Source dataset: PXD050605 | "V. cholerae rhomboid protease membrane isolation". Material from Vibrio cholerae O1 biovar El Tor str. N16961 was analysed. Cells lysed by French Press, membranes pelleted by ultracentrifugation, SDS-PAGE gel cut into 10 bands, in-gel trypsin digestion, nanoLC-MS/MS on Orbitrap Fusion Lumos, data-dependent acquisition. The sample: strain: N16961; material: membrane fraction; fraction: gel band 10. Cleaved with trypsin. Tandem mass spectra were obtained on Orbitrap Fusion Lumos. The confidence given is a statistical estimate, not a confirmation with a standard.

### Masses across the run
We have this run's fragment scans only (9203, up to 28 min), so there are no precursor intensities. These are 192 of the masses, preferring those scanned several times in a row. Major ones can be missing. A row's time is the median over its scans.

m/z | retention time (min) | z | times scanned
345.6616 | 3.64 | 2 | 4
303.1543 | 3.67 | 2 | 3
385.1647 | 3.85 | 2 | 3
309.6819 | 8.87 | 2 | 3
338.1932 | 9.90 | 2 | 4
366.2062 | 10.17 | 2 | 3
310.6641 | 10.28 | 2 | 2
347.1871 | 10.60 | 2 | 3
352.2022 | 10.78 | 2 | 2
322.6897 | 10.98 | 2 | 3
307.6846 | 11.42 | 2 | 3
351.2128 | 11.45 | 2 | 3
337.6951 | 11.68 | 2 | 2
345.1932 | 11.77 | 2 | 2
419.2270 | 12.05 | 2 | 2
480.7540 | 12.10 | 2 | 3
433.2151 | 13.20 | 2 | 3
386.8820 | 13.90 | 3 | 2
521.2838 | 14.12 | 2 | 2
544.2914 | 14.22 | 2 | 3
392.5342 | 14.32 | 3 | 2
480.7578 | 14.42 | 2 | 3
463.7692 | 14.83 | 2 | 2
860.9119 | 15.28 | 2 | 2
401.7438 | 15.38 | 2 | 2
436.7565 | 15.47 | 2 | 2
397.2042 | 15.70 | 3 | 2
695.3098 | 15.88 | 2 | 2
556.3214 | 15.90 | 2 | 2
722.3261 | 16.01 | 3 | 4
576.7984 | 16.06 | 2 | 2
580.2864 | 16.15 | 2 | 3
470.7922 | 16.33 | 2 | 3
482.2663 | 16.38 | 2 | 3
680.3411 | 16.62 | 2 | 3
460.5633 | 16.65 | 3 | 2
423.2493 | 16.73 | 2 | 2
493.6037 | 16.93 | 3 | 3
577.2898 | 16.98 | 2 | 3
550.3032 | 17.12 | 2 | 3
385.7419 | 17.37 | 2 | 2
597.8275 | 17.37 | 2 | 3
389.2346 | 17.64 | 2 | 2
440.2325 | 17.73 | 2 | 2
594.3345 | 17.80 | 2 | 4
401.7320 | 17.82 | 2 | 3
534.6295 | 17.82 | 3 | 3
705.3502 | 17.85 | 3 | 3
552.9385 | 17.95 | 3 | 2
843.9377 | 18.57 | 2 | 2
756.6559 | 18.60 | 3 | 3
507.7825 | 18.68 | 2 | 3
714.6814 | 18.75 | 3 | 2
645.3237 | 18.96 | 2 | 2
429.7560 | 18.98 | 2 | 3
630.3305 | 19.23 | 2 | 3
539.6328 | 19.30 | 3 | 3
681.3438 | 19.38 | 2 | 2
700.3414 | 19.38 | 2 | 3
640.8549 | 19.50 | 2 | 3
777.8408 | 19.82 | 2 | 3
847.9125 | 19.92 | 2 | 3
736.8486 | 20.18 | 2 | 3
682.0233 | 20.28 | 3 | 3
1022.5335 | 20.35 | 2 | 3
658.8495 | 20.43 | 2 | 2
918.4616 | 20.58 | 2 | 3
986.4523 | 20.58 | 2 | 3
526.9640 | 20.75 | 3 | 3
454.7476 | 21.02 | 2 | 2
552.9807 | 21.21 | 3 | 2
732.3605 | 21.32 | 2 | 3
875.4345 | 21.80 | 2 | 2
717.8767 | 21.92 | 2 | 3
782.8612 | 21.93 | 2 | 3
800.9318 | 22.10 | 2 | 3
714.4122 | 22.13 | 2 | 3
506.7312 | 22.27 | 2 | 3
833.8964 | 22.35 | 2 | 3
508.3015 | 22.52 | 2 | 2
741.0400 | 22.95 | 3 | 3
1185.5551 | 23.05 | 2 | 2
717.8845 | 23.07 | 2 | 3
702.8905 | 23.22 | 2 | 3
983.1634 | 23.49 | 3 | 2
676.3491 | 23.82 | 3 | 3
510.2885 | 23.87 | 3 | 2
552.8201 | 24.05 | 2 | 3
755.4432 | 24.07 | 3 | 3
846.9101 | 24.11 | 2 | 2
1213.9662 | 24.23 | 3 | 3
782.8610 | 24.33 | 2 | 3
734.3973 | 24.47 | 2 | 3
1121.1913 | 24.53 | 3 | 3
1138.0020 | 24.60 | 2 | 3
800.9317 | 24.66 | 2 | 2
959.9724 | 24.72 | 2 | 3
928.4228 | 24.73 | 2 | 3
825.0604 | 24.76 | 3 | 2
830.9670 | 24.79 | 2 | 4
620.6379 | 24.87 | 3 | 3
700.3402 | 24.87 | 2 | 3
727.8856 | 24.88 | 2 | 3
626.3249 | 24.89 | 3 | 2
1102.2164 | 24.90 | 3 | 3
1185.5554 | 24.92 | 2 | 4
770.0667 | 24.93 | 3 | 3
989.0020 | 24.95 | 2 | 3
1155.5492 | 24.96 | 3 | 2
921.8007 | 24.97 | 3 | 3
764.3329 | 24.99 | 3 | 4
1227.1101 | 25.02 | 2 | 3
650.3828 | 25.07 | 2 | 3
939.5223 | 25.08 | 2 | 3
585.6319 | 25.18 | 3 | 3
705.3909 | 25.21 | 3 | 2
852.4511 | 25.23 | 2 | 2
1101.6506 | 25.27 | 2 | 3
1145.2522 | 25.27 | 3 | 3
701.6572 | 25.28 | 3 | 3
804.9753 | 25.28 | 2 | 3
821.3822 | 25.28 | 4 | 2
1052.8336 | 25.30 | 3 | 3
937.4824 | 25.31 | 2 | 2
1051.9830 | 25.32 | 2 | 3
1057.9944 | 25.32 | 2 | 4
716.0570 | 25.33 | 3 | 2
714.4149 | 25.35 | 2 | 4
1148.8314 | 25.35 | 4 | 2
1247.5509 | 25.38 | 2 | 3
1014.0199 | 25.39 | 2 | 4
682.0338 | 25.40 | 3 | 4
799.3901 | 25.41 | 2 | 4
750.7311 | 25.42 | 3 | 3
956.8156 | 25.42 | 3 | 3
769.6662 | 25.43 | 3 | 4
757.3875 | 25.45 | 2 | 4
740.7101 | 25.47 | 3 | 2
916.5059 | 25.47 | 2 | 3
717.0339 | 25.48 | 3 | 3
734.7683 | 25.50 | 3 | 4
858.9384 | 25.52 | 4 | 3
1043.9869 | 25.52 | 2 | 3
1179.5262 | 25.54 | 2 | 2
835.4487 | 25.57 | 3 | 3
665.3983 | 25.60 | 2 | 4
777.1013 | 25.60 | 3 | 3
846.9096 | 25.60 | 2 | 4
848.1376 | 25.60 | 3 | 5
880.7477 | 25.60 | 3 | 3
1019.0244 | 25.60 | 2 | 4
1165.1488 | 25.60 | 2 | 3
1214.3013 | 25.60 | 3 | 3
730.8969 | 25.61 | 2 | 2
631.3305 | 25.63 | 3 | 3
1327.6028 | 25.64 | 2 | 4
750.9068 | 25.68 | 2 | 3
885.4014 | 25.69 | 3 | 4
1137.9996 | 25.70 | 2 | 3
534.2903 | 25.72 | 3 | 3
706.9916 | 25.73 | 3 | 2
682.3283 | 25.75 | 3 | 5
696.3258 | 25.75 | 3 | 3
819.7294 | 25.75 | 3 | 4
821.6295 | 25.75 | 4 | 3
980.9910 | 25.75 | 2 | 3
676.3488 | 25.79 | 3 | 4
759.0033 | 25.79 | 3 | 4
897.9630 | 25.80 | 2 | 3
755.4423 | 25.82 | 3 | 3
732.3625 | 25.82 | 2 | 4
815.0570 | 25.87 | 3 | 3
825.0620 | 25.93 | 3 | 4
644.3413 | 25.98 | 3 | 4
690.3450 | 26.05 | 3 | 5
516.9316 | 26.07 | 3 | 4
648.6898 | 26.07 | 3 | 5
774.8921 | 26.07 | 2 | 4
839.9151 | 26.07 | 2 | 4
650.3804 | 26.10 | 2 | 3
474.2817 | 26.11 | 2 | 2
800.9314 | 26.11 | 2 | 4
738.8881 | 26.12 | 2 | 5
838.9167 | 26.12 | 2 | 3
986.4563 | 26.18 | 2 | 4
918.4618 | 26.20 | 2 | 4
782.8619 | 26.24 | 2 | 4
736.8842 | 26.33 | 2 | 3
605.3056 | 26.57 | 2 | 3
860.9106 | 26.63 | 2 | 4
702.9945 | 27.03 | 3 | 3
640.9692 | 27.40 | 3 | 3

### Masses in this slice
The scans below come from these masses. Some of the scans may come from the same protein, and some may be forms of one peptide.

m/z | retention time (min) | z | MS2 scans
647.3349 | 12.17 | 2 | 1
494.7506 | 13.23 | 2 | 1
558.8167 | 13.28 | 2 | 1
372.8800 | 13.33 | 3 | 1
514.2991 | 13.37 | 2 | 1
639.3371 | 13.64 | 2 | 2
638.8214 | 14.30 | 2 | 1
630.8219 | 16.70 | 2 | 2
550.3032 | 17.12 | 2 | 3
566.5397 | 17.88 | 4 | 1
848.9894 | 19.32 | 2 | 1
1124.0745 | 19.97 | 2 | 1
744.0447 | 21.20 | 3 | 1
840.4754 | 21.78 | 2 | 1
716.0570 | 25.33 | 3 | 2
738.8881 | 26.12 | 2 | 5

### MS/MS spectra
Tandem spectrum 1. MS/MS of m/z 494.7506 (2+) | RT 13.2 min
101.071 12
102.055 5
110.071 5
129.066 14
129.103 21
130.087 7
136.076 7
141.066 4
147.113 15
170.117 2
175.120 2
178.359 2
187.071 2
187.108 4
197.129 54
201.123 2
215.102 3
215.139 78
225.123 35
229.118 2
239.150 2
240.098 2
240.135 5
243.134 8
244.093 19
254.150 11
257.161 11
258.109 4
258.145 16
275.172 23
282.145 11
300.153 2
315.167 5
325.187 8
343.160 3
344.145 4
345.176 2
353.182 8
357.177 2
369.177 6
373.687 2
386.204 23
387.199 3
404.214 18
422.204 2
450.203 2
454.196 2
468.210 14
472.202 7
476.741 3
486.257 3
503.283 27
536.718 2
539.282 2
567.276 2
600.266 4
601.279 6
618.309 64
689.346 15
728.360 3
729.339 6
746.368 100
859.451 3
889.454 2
Marked peaks:
y1 147.113
y2 275.172
y3 404.214
y4 503.283
y5 618.309
y6 689.346
y6++ 345.176
y7 746.368
y7++ 373.687
y8 859.451
b2 243.134
b3 300.153
y1-H2O 129.103
y1-NH3 130.087
y2-H2O 257.161
y2-NH3 258.145
y3-H2O 386.204
y4-NH3 486.257
y5-NH3 601.279
y7-H2O 728.360
y7-NH3 729.339
b2-H2O 225.123
b3-H2O 282.145
b4-H2O 353.182
b5-H2O 468.210
b6-H2O 567.276
a1 102.055
a2 215.139
int(GA) 129.066
int(AD) 187.071
int(DV-CO) 187.108
int(VE-CO) 201.123
int(DV) 215.102
int(VE) 229.118
int(EQ-H2O) 240.098
int(GAD) 244.093
int(EQ) 258.109
int(GADV) 343.160
int(DVE) 344.145
int(VEQ) 357.177
int(DVEQ) 472.202
immonium Q 101.071
Call: ELGADVEQK
Estimated confidence: 99%

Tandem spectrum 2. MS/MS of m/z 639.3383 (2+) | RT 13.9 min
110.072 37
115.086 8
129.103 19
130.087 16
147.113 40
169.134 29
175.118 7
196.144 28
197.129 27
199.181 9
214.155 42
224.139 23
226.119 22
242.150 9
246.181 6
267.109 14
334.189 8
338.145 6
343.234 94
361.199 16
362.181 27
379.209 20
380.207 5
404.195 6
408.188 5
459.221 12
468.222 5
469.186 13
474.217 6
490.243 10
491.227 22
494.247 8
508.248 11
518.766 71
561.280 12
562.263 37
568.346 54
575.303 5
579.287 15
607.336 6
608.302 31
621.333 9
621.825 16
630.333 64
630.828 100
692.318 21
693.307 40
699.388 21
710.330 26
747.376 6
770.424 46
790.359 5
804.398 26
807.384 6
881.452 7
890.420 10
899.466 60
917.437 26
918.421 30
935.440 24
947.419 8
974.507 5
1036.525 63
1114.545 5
Marked peaks:
y1 147.113
y2 246.181
y3 343.234
y5 568.346
y6 699.388
y7 770.424
y8 899.466
y9 1036.525
y9++ 518.766
y10++ 575.303
b2 242.150
b3 379.209
b4 508.248
b5 579.287
b6 710.330
b7 807.384
b7++ 404.195
b8 935.440
b8++ 468.222
y1-H2O 129.103
y1-NH3 130.087
y8-H2O 881.452
b2-H2O 224.139
b3-H2O 361.199
b3-NH3 362.181
b4-H2O 490.243
b4-NH3 491.227
b5-H2O 561.280
b5-NH3 562.263
b6-H2O 692.318
b6-NH3 693.307
b7-NH3 790.359
b8-H2O 917.437
b8-NH3 918.421
b8-H2O++ 459.221
b10-NH3 1114.545
a2 214.155
precursor-H2O++ 630.333
precursor-NH3++ 630.828
int(PV-CO) 169.134
int(PV) 197.129
int(PQ) 226.119
int(HE) 267.109
int(HEA) 338.145
int(HEAM) 469.186
immonium H 110.072
Call: QIHEAMPQPVK
Estimated confidence: 99%

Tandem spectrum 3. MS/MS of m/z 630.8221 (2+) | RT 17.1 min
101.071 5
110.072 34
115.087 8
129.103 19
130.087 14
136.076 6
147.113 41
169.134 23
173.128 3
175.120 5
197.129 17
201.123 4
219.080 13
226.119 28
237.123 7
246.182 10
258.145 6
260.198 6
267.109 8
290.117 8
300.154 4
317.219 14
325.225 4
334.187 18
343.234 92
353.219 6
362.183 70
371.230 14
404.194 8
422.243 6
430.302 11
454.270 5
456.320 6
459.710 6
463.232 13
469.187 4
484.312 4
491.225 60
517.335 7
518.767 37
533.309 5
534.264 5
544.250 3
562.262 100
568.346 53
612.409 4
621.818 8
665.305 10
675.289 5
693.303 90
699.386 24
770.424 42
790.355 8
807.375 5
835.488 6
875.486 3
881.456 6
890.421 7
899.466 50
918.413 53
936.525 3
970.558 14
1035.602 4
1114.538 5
Relative to scan 2, the neutral mass is about 17.03 Da lighter. Recurring here: scan 2's y1, y2, y3, y5, y6, y7, y8 and y9++. Shifted by that mass: that scan's b3 to 362.183, b4 to 491.225, b5 to 562.262, b6 to 693.303, b7 to 790.355.
Marked peaks:
y1 147.113
y2 246.182
y3 343.234
y5 568.346
y6 699.386
y7 770.424
y8 899.466
y9++ 518.767
b3 362.183
b4 491.225
b5 562.262
b6 693.303
b7 790.355
b8 918.413
b8++ 459.710
b10 1114.538
y1-H2O 129.103
y1-NH3 130.087
y3-H2O 325.225
y4-NH3 454.270
y8-H2O 881.456
b5-H2O 544.250
b6-H2O 675.289
a2 197.129
a3 334.187
a4 463.232
a5 534.264
a6 665.305
a8 890.421
precursor-H2O++ 621.818
int(PQ) 226.119
int(HE) 267.109
int(PQPV) 422.243
int(HEAM) 469.187
immonium Q 101.071
immonium H 110.072
Call: [Gln->pyro-Glu]-QIHEAMPQPVK
Estimated confidence: 99%

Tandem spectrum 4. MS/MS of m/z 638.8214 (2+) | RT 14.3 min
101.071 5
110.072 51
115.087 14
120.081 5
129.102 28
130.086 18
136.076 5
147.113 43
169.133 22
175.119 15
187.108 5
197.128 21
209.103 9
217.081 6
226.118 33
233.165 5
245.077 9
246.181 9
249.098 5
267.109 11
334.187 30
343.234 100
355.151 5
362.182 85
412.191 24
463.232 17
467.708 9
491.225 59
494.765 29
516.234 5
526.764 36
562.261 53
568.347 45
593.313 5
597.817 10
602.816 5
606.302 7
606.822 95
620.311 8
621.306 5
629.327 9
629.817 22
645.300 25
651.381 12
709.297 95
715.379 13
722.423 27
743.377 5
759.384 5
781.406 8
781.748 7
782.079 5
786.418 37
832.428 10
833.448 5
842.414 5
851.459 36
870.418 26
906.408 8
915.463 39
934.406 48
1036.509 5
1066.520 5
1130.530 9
Against scan 3, this peptide measures about 16.00 Da heavier. Shared peaks include scan 3's b3, b4, b5, y1, y2, y3 and y5. Shifted by that mass, divided by the ion's charge: scan 3's b6 to 709.297, b8 to 934.406, b8++ to 467.708, b10 to 1130.530, y6 to 715.379.
Marked peaks:
y1 147.113
y2 246.181
y3 343.234
y5 568.347
y6 715.379
y7 786.418
y8 915.463
y9++ 526.764
b3 362.182
b4 491.225
b5 562.261
b6 709.297
b6++ 355.151
b8 934.406
b8++ 467.708
b9++ 516.234
b10 1130.530
y1-H2O 129.102
y1-NH3 130.086
y6-CH4SO 651.381
y7-CH4SO 722.423
y8-CH4SO 851.459
y9-CH4SO++ 494.765
b6-CH4SO 645.300
a2 197.128
a3 334.187
a4 463.232
a8 906.408
precursor-CH4SO++ 606.822
precursor-H2O++ 629.817
int(PQ) 226.118
int(HE-H2O) 249.098
int(HE) 267.109
immonium Q 101.071
immonium H 110.072
Call: [Gln->pyro-Glu]-QIHEAM[Oxidation]PQPVK
Estimated confidence: 99%

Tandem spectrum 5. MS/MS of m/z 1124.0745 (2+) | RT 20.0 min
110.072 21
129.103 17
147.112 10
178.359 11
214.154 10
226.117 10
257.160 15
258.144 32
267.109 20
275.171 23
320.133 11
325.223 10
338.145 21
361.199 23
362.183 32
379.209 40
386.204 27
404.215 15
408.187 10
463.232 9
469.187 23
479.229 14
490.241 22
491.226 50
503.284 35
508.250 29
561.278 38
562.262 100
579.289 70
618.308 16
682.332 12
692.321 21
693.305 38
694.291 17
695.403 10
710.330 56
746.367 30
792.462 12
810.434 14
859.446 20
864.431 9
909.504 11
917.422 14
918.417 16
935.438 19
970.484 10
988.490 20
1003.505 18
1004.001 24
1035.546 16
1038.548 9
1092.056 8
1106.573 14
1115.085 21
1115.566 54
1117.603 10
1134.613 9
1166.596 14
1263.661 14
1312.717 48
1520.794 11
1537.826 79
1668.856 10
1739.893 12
Compared with scan 2, this peptide measures about 969.47 Da heavier. Recurring here: scan 2's b3, b4, b5, b6, b8 and y1. Moved by the same mass, divided by the ion's charge: scan 2's y3 to 1312.717 (y12 here), y5 to 1537.826 (y14 here), y6 to 1668.856 (y15 here), y7 to 1739.893 (y16 here), y9++ to 1003.505 (y18++ here).
Marked peaks:
y1 147.112
y2 275.171
y3 404.215
y4 503.284
y5 618.308
y7 746.367
y8 859.446
y9 988.490
y12 1312.717
y14 1537.826
y15 1668.856
y16 1739.893
y18++ 1003.505
b3 379.209
b4 508.250
b5 579.289
b6 710.330
b8 935.438
y1-H2O 129.103
y2-H2O 257.160
y2-NH3 258.144
y3-H2O 386.204
y9-H2O 970.484
y14-NH3 1520.794
b3-H2O 361.199
b3-NH3 362.183
b4-H2O 490.241
b4-NH3 491.226
b5-H2O 561.278
b5-NH3 562.262
b6-H2O 692.321
b6-NH3 693.305
b8-H2O 917.422
b8-NH3 918.417
b16-NH3++ 864.431
a2 214.154
a6 682.332
precursor-H2O++ 1115.085
precursor-NH3++ 1115.566
int(PQ) 226.117
int(HE) 267.109
int(HEA-H2O) 320.133
int(PVK) 325.223
int(HEA) 338.145
int(HEAM) 469.187
immonium H 110.072
y18++ M+1 1004.001
Call: QIHEAMPQPVKELGADVEQK
Estimated confidence: 99%

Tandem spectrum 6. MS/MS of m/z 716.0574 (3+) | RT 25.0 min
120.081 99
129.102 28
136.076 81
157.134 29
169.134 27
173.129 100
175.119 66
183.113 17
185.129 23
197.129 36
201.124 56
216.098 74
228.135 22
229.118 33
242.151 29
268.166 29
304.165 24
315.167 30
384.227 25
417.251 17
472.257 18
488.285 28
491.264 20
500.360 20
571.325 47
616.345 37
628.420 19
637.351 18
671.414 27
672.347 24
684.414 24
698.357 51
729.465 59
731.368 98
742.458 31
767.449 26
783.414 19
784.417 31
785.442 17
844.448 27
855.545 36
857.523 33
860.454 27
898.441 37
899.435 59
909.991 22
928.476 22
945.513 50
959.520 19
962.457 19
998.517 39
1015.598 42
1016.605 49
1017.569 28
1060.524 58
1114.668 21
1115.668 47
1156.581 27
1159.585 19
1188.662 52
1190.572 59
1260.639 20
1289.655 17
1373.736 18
Marked peaks:
y1 175.119
y4 500.360
y5 628.420
y6 729.465
y7 857.523
y14++ 860.454
y15++ 909.991
y16++ 959.520
b2 229.118
b8 928.476
b10 1190.572
b11 1289.655
a2 201.124
immonium F 120.081
Call: LDVVSREEFDVQTQVLLR
Estimated confidence: 99%

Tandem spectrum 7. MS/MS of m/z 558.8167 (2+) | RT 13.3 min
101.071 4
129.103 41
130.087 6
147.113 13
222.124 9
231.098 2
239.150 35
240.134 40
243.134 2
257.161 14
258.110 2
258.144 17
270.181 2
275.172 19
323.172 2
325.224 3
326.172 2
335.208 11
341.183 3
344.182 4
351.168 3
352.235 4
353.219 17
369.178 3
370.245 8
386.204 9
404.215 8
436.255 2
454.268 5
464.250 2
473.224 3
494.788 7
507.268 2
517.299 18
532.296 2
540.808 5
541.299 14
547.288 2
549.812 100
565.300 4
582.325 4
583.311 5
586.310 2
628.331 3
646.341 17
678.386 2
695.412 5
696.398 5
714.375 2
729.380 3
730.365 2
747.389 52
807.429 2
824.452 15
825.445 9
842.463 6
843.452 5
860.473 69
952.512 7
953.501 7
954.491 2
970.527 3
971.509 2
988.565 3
Marked peaks:
y1 147.113
y2 275.172
y3 404.215
y4 517.299
y5 646.341
y6 747.389
y7 860.473
y8 988.565
y8++ 494.788
b2 257.161
b3 370.245
b7 842.463
b8 970.527
y1-H2O 129.103
y1-NH3 130.087
y2-NH3 258.144
y3-H2O 386.204
y5-H2O 628.331
y6-H2O 729.380
y6-NH3 730.365
y7-NH3 843.452
b2-H2O 239.150
b2-NH3 240.134
b3-H2O 352.235
b3-NH3 353.219
b4-NH3 454.268
b5-H2O 582.325
b5-NH3 583.311
b6-H2O 695.412
b6-NH3 696.398
b7-H2O 824.452
b8-H2O 952.512
b8-NH3 953.501
a1 101.071
precursor-H2O++ 549.812
int(TE) 231.098
int(EL) 243.134
int(EQ) 258.110
int(LTE-H2O) 326.172
int(LTE) 344.182
int(TELE) 473.224
Call: QKLTELEQK
Estimated confidence: 99%

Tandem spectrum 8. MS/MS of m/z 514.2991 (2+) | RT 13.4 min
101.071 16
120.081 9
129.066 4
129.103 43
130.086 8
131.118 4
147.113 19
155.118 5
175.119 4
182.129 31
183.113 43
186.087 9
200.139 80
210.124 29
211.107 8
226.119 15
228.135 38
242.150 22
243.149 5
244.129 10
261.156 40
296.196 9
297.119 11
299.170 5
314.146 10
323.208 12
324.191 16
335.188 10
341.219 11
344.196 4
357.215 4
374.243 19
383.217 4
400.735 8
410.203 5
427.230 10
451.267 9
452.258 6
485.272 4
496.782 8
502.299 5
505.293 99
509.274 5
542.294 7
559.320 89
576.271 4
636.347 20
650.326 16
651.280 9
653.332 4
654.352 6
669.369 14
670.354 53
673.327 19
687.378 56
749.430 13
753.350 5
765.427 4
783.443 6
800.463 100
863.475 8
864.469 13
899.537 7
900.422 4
Marked peaks:
y1 147.113
y2 261.156
y3 374.243
y4 502.299
y5 559.320
y6 687.378
y6++ 344.196
y7 800.463
y7++ 400.735
y8 899.537
b2 228.135
b3 341.219
b6 654.352
y1-H2O 129.103
y1-NH3 130.086
y2-NH3 244.129
y3-NH3 357.215
y4-NH3 485.272
y5-NH3 542.294
y6-NH3 670.354
y7-NH3 783.443
b2-H2O 210.124
b2-NH3 211.107
b3-H2O 323.208
b3-NH3 324.191
b4-H2O 451.267
b5-NH3 509.274
b6-H2O 636.347
b7-H2O 749.430
b8-H2O 863.475
a1 101.071
a2 200.139
precursor-H2O++ 505.293
int(QG) 186.087
int(IQ) 242.150
int(IQG) 299.170
int(QGQ) 314.146
int(IQGQ) 427.230
Call: QVIQGQLNK
Estimated confidence: 99%

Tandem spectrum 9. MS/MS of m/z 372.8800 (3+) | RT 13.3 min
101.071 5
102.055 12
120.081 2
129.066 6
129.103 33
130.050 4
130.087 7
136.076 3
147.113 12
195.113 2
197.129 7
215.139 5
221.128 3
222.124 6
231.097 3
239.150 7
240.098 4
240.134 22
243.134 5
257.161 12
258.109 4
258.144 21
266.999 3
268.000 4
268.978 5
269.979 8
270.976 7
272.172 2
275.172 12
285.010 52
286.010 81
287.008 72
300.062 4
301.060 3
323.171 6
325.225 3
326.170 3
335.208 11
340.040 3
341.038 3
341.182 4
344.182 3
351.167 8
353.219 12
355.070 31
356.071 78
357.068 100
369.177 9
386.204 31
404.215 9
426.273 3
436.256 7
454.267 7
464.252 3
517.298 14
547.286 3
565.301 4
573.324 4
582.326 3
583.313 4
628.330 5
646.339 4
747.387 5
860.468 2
The same neutral mass as scan 7, in a different charge state and at about the same time. Shared peaks include that scan's b2, y1, y2, y3, y4, y5, y6 and y7.
Marked peaks:
y1 147.113
y2 275.172
y3 404.215
y4 517.298
y5 646.339
y6 747.387
y7 860.468
b2 257.161
y1-H2O 129.103
y1-NH3 130.087
y2-NH3 258.144
y3-H2O 386.204
y5-H2O 628.330
b2-H2O 239.150
b2-NH3 240.134
b2-H2O++ 120.081
b3-NH3 353.219
b4-NH3 454.267
b5-H2O 582.326
b5-NH3 583.313
a1 101.071
int(LTE-H2O) 326.170
int(LTE) 344.182
immonium E 102.055
Call: QKLTELEQK
Estimated confidence: 99%

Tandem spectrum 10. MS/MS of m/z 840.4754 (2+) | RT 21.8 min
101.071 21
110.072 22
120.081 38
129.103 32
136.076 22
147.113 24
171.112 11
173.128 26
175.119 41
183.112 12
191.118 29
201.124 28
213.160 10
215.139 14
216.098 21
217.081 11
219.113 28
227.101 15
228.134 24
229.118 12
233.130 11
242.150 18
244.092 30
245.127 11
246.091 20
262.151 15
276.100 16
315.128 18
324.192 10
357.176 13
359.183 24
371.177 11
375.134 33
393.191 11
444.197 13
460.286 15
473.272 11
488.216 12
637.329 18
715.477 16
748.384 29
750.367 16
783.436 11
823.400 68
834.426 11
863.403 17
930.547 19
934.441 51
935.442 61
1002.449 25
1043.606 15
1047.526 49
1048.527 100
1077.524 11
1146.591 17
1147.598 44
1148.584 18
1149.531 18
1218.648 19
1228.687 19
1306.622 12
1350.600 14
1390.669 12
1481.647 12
Marked peaks:
y1 175.119
y2 262.151
y4 460.286
y8 930.547
y9 1043.606
y11 1228.687
b3 324.192
b6 637.329
y2-NH3 245.127
a2 183.112
immonium Q 101.071
Call: [Gln->pyro-Glu]-QVIQGQLNKLDVVSR
Estimated confidence: 90%
Further peaks fit a co-eluting peptide: AFAGDAVIADNAAVMSR, charge 2, m/z 839.92; its peaks: b2 219.113, y3 393.191, y8 863.403, y9 934.441, y10 1047.526, y11 1146.591

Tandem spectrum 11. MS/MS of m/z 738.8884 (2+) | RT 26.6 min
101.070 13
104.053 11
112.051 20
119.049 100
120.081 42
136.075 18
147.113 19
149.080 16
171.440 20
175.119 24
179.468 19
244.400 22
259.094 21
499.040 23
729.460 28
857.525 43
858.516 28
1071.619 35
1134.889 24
Compared with scan 6, the neutral mass is about 669.39 Da lighter. The peaks in common include that scan's y1, y6 and y7. Shifted by that mass: scan 6's b8 to 259.094 (b2 here).
Marked peaks:
y1 175.119
y6 729.460
y7 857.525
y9 1071.619
b2 259.094
immonium Q 101.070
immonium F 120.081
Call: EEFDVQTQVLLR
Estimated confidence: 90%

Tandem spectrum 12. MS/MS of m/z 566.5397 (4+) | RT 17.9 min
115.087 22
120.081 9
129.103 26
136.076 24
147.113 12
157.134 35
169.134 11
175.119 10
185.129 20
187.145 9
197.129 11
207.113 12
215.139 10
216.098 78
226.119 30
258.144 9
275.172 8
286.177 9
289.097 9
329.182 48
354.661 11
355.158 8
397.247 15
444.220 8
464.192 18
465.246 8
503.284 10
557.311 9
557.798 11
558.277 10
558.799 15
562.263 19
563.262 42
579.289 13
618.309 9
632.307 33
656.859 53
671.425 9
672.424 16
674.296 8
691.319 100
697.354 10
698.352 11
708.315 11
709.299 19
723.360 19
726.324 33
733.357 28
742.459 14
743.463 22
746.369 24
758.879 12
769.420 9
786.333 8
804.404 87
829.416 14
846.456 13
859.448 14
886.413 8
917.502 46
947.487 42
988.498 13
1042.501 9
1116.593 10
Against scan 5, the neutral mass is about 16.00 Da heavier. Shared peaks include scan 5's b5, y1, y2, y4, y5, y7, y8 and y9. Moved by the same mass: scan 5's b6 to 726.324.
Marked peaks:
y1 147.113
y2 275.172
y4 503.284
y5 618.309
y7 746.369
y8 859.448
y9 988.498
y10 1116.593
y10++ 558.799
y12++ 656.859
y14++ 769.420
b5 579.289
b6 726.324
y1-H2O 129.103
y2-NH3 258.144
b5-NH3 562.263
b6-H2O 708.315
b6-NH3 709.299
b6-H2O++ 354.661
Call: QIHEAM[Oxidation]PQPVKELGADVEQK
Estimated confidence: 99%
Further peaks fit a co-eluting peptide: AITLTPEMQK, charge 2, m/z 566.31; its peaks: b2 185.129, b3 286.177, y5 632.307, y6 733.357, y8 947.487

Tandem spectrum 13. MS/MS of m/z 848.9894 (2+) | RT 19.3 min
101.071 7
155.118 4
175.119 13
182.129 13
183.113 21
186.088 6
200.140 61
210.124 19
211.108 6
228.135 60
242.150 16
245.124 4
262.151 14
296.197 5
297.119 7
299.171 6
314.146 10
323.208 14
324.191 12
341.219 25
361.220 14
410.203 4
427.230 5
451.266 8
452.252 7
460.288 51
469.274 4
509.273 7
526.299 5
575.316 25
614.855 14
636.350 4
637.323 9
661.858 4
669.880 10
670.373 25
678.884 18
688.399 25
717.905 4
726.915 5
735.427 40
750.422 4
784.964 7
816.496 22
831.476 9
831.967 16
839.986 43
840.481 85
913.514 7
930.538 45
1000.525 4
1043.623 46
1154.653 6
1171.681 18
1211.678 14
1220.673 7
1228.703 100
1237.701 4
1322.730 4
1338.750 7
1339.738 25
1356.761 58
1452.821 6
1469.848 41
Relative to scan 10, the neutral mass is about 17.03 Da heavier. The peaks in common include scan 10's y1, y2, y4, y8, y9 and y11. Moved by the same mass: that scan's b3 to 341.219.
Marked peaks:
y1 175.119
y2 262.151
y3 361.220
y4 460.288
y5 575.316
y6 688.399
y7 816.496
y8 930.538
y9 1043.623
y10 1171.681
y11 1228.703
y11++ 614.855
y12 1356.761
y12++ 678.884
y13 1469.848
y13++ 735.427
y14++ 784.964
b2 228.135
b3 341.219
b4 469.274
b5 526.299
b11 1237.701
y2-NH3 245.124
y8-NH3 913.514
y10-NH3 1154.653
y11-NH3 1211.678
y12-H2O 1338.750
y12-NH3 1339.738
y12-H2O++ 669.880
y12-NH3++ 670.373
y13-NH3 1452.821
y13-NH3++ 726.915
b2-H2O 210.124
b2-NH3 211.108
b3-H2O 323.208
b3-NH3 324.191
b4-H2O 451.266
b4-NH3 452.252
b5-NH3 509.273
b6-H2O 636.350
b7-NH3 750.422
b11-NH3 1220.673
a1 101.071
a2 200.140
precursor-H2O++ 839.986
precursor-NH3++ 840.481
int(QG) 186.088
int(IQ) 242.150
int(IQG) 299.171
int(QGQ) 314.146
int(IQGQ) 427.230
Call: QVIQGQLNKLDVVSR
Estimated confidence: 99%

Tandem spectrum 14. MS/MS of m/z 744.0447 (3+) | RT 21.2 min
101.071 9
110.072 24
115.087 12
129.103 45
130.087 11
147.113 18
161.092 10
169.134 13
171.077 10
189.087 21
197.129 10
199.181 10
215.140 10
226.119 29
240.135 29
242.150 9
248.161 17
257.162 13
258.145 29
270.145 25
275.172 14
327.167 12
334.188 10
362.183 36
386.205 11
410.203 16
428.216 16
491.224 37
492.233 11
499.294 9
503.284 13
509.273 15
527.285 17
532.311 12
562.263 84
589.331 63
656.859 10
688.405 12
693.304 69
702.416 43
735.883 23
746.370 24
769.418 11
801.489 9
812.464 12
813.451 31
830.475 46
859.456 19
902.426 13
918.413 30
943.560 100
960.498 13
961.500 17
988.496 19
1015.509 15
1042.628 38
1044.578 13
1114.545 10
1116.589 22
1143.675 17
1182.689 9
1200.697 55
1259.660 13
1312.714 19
Relative to scan 5, this peptide measures about 17.02 Da lighter. Recurring here: that scan's y1, y2, y4, y7, y8, y9 and y12. Shifted by that mass: scan 5's b3 to 362.183, b4 to 491.224, b5 to 562.263, b6 to 693.304, b8 to 918.413.
Marked peaks:
y1 147.113
y2 275.172
y4 503.284
y7 746.370
y8 859.456
y9 988.496
y10 1116.589
y12 1312.714
y12++ 656.859
y14++ 769.418
b3 362.183
b4 491.224
b5 562.263
b6 693.304
b8 918.413
b10 1114.545
y1-H2O 129.103
y1-NH3 130.087
y2-H2O 257.162
y2-NH3 258.145
y3-H2O 386.205
a2 197.129
a3 334.188
int(LGA) 242.150
immonium Q 101.071
immonium H 110.072
Call: [Gln->pyro-Glu]-QIHEAMPQPVKELGADVEQK
Estimated confidence: 99%
Further peaks fit a co-eluting peptide: TSVGTVIQIGGNITK, charge 2, m/z 744.43; its peaks: b2 189.087, y2 248.161, y5 532.311, y6 589.331, y7 702.416, y8 830.475, y9 943.560, y10 1042.628, y11 1143.675, y12 1200.697

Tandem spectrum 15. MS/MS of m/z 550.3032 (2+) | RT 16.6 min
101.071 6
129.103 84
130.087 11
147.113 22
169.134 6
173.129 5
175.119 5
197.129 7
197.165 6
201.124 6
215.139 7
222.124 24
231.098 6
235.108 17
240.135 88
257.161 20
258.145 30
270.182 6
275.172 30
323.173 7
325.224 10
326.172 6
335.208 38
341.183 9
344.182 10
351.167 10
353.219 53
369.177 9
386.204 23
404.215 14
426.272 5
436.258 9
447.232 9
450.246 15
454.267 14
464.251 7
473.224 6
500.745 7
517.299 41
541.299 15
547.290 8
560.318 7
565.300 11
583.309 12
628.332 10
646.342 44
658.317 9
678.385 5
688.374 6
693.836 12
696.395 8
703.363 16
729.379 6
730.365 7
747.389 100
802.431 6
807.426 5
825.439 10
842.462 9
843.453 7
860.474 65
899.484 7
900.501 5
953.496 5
Against scan 9, the neutral mass is about 17.03 Da lighter. The peaks in common include scan 9's y1, y2, y3, y4, y5, y6 and y7. Shifted by that mass: scan 9's b2 to 240.135.
Marked peaks:
y1 147.113
y2 275.172
y3 404.215
y4 517.299
y5 646.342
y6 747.389
y7 860.474
b2 240.135
b3 353.219
b4 454.267
b5 583.309
b6 696.395
b7 825.439
b8 953.496
y1-H2O 129.103
y1-NH3 130.087
y2-H2O 257.161
y2-NH3 258.145
y3-H2O 386.204
y5-H2O 628.332
y6-H2O 729.379
y6-NH3 730.365
y7-H2O 842.462
y7-NH3 843.453
b2-H2O 222.124
b3-H2O 335.208
b4-H2O 436.258
b5-H2O 565.300
b6-H2O 678.385
b7-H2O 807.426
a3 325.224
a4 426.272
precursor-H2O++ 541.299
int(LT-H2O) 197.129
int(LT) 215.139
int(TE) 231.098
int(LTE-H2O) 326.172
int(LTE) 344.182
int(TELE) 473.224
immonium Q 101.071
Call: [Gln->pyro-Glu]-QKLTELEQK
Estimated confidence: 99%

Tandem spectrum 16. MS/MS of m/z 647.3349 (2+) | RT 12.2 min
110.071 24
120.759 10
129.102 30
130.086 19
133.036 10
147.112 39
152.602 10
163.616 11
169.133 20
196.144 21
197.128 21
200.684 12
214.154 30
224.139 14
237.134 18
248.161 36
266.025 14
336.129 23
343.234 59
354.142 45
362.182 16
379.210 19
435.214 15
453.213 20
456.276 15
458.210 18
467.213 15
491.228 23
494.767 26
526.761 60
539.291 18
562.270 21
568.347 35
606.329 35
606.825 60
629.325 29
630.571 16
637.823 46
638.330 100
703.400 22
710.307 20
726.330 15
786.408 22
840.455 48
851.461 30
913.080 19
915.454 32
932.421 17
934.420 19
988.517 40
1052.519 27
Compared with scan 2, this peptide measures about 15.99 Da heavier. Shared peaks include scan 2's b3, y1, y3 and y5. Shifted by that mass, divided by the ion's charge: scan 2's b6 to 726.330, y7 to 786.408, y8 to 915.454, y9 to 1052.519, y9++ to 526.761.
Marked peaks:
y1 147.112
y3 343.234
y5 568.347
y7 786.408
y8 915.454
y9 1052.519
y9++ 526.761
b3 379.210
b6 726.330
y1-H2O 129.102
y1-NH3 130.086
y8-CH4SO 851.461
y9-CH4SO 988.517
y9-CH4SO++ 494.767
b2-H2O 224.139
b3-NH3 362.182
b4-NH3 491.228
b5-NH3 562.270
b8-NH3 934.420
b8-H2O++ 467.213
a2 214.154
precursor-H2O++ 638.330
int(PV-CO) 169.133
int(PV) 197.128
immonium H 110.071
Call: QIHEAM[Oxidation]PQPVK
Estimated confidence: 99%

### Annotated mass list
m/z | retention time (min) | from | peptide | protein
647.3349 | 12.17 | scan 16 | QIHEAM[Oxidation]PQPVK | ubiK
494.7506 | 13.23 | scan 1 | ELGADVEQK | ubiK
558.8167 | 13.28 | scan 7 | QKLTELEQK | ubiK
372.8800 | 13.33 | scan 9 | QKLTELEQK | ubiK
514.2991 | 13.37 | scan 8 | QVIQGQLNK | ubiK
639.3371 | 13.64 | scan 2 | QIHEAMPQPVK | ubiK
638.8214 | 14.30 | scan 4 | [Gln->pyro-Glu]-QIHEAM[Oxidation]PQPVK | ubiK
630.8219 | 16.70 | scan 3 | [Gln->pyro-Glu]-QIHEAMPQPVK | ubiK
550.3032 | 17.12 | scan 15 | [Gln->pyro-Glu]-QKLTELEQK | ubiK
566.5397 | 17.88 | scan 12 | QIHEAM[Oxidation]PQPVKELGADVEQK | ubiK
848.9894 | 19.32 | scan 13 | QVIQGQLNKLDVVSR | ubiK
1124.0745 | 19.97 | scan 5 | QIHEAMPQPVKELGADVEQK | ubiK
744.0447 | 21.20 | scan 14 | [Gln->pyro-Glu]-QIHEAMPQPVKELGADVEQK | ubiK
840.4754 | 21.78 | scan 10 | [Gln->pyro-Glu]-QVIQGQLNKLDVVSR | ubiK
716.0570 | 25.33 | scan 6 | LDVVSREEFDVQTQVLLR | ubiK
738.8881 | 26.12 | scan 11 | EEFDVQTQVLLR | ubiK

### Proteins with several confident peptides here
- Scans 1, 2, 3, 4, 5, 6, 7, 8, 9, 10, 11, 12, 13, 14, 15 and 16: 8 peptides of Ubiquinone biosynthesis accessory factor UbiK (ubiK, Q9KVI3). These scans cover residues 13-32, 35-61 and 64-72 of its 83 residues.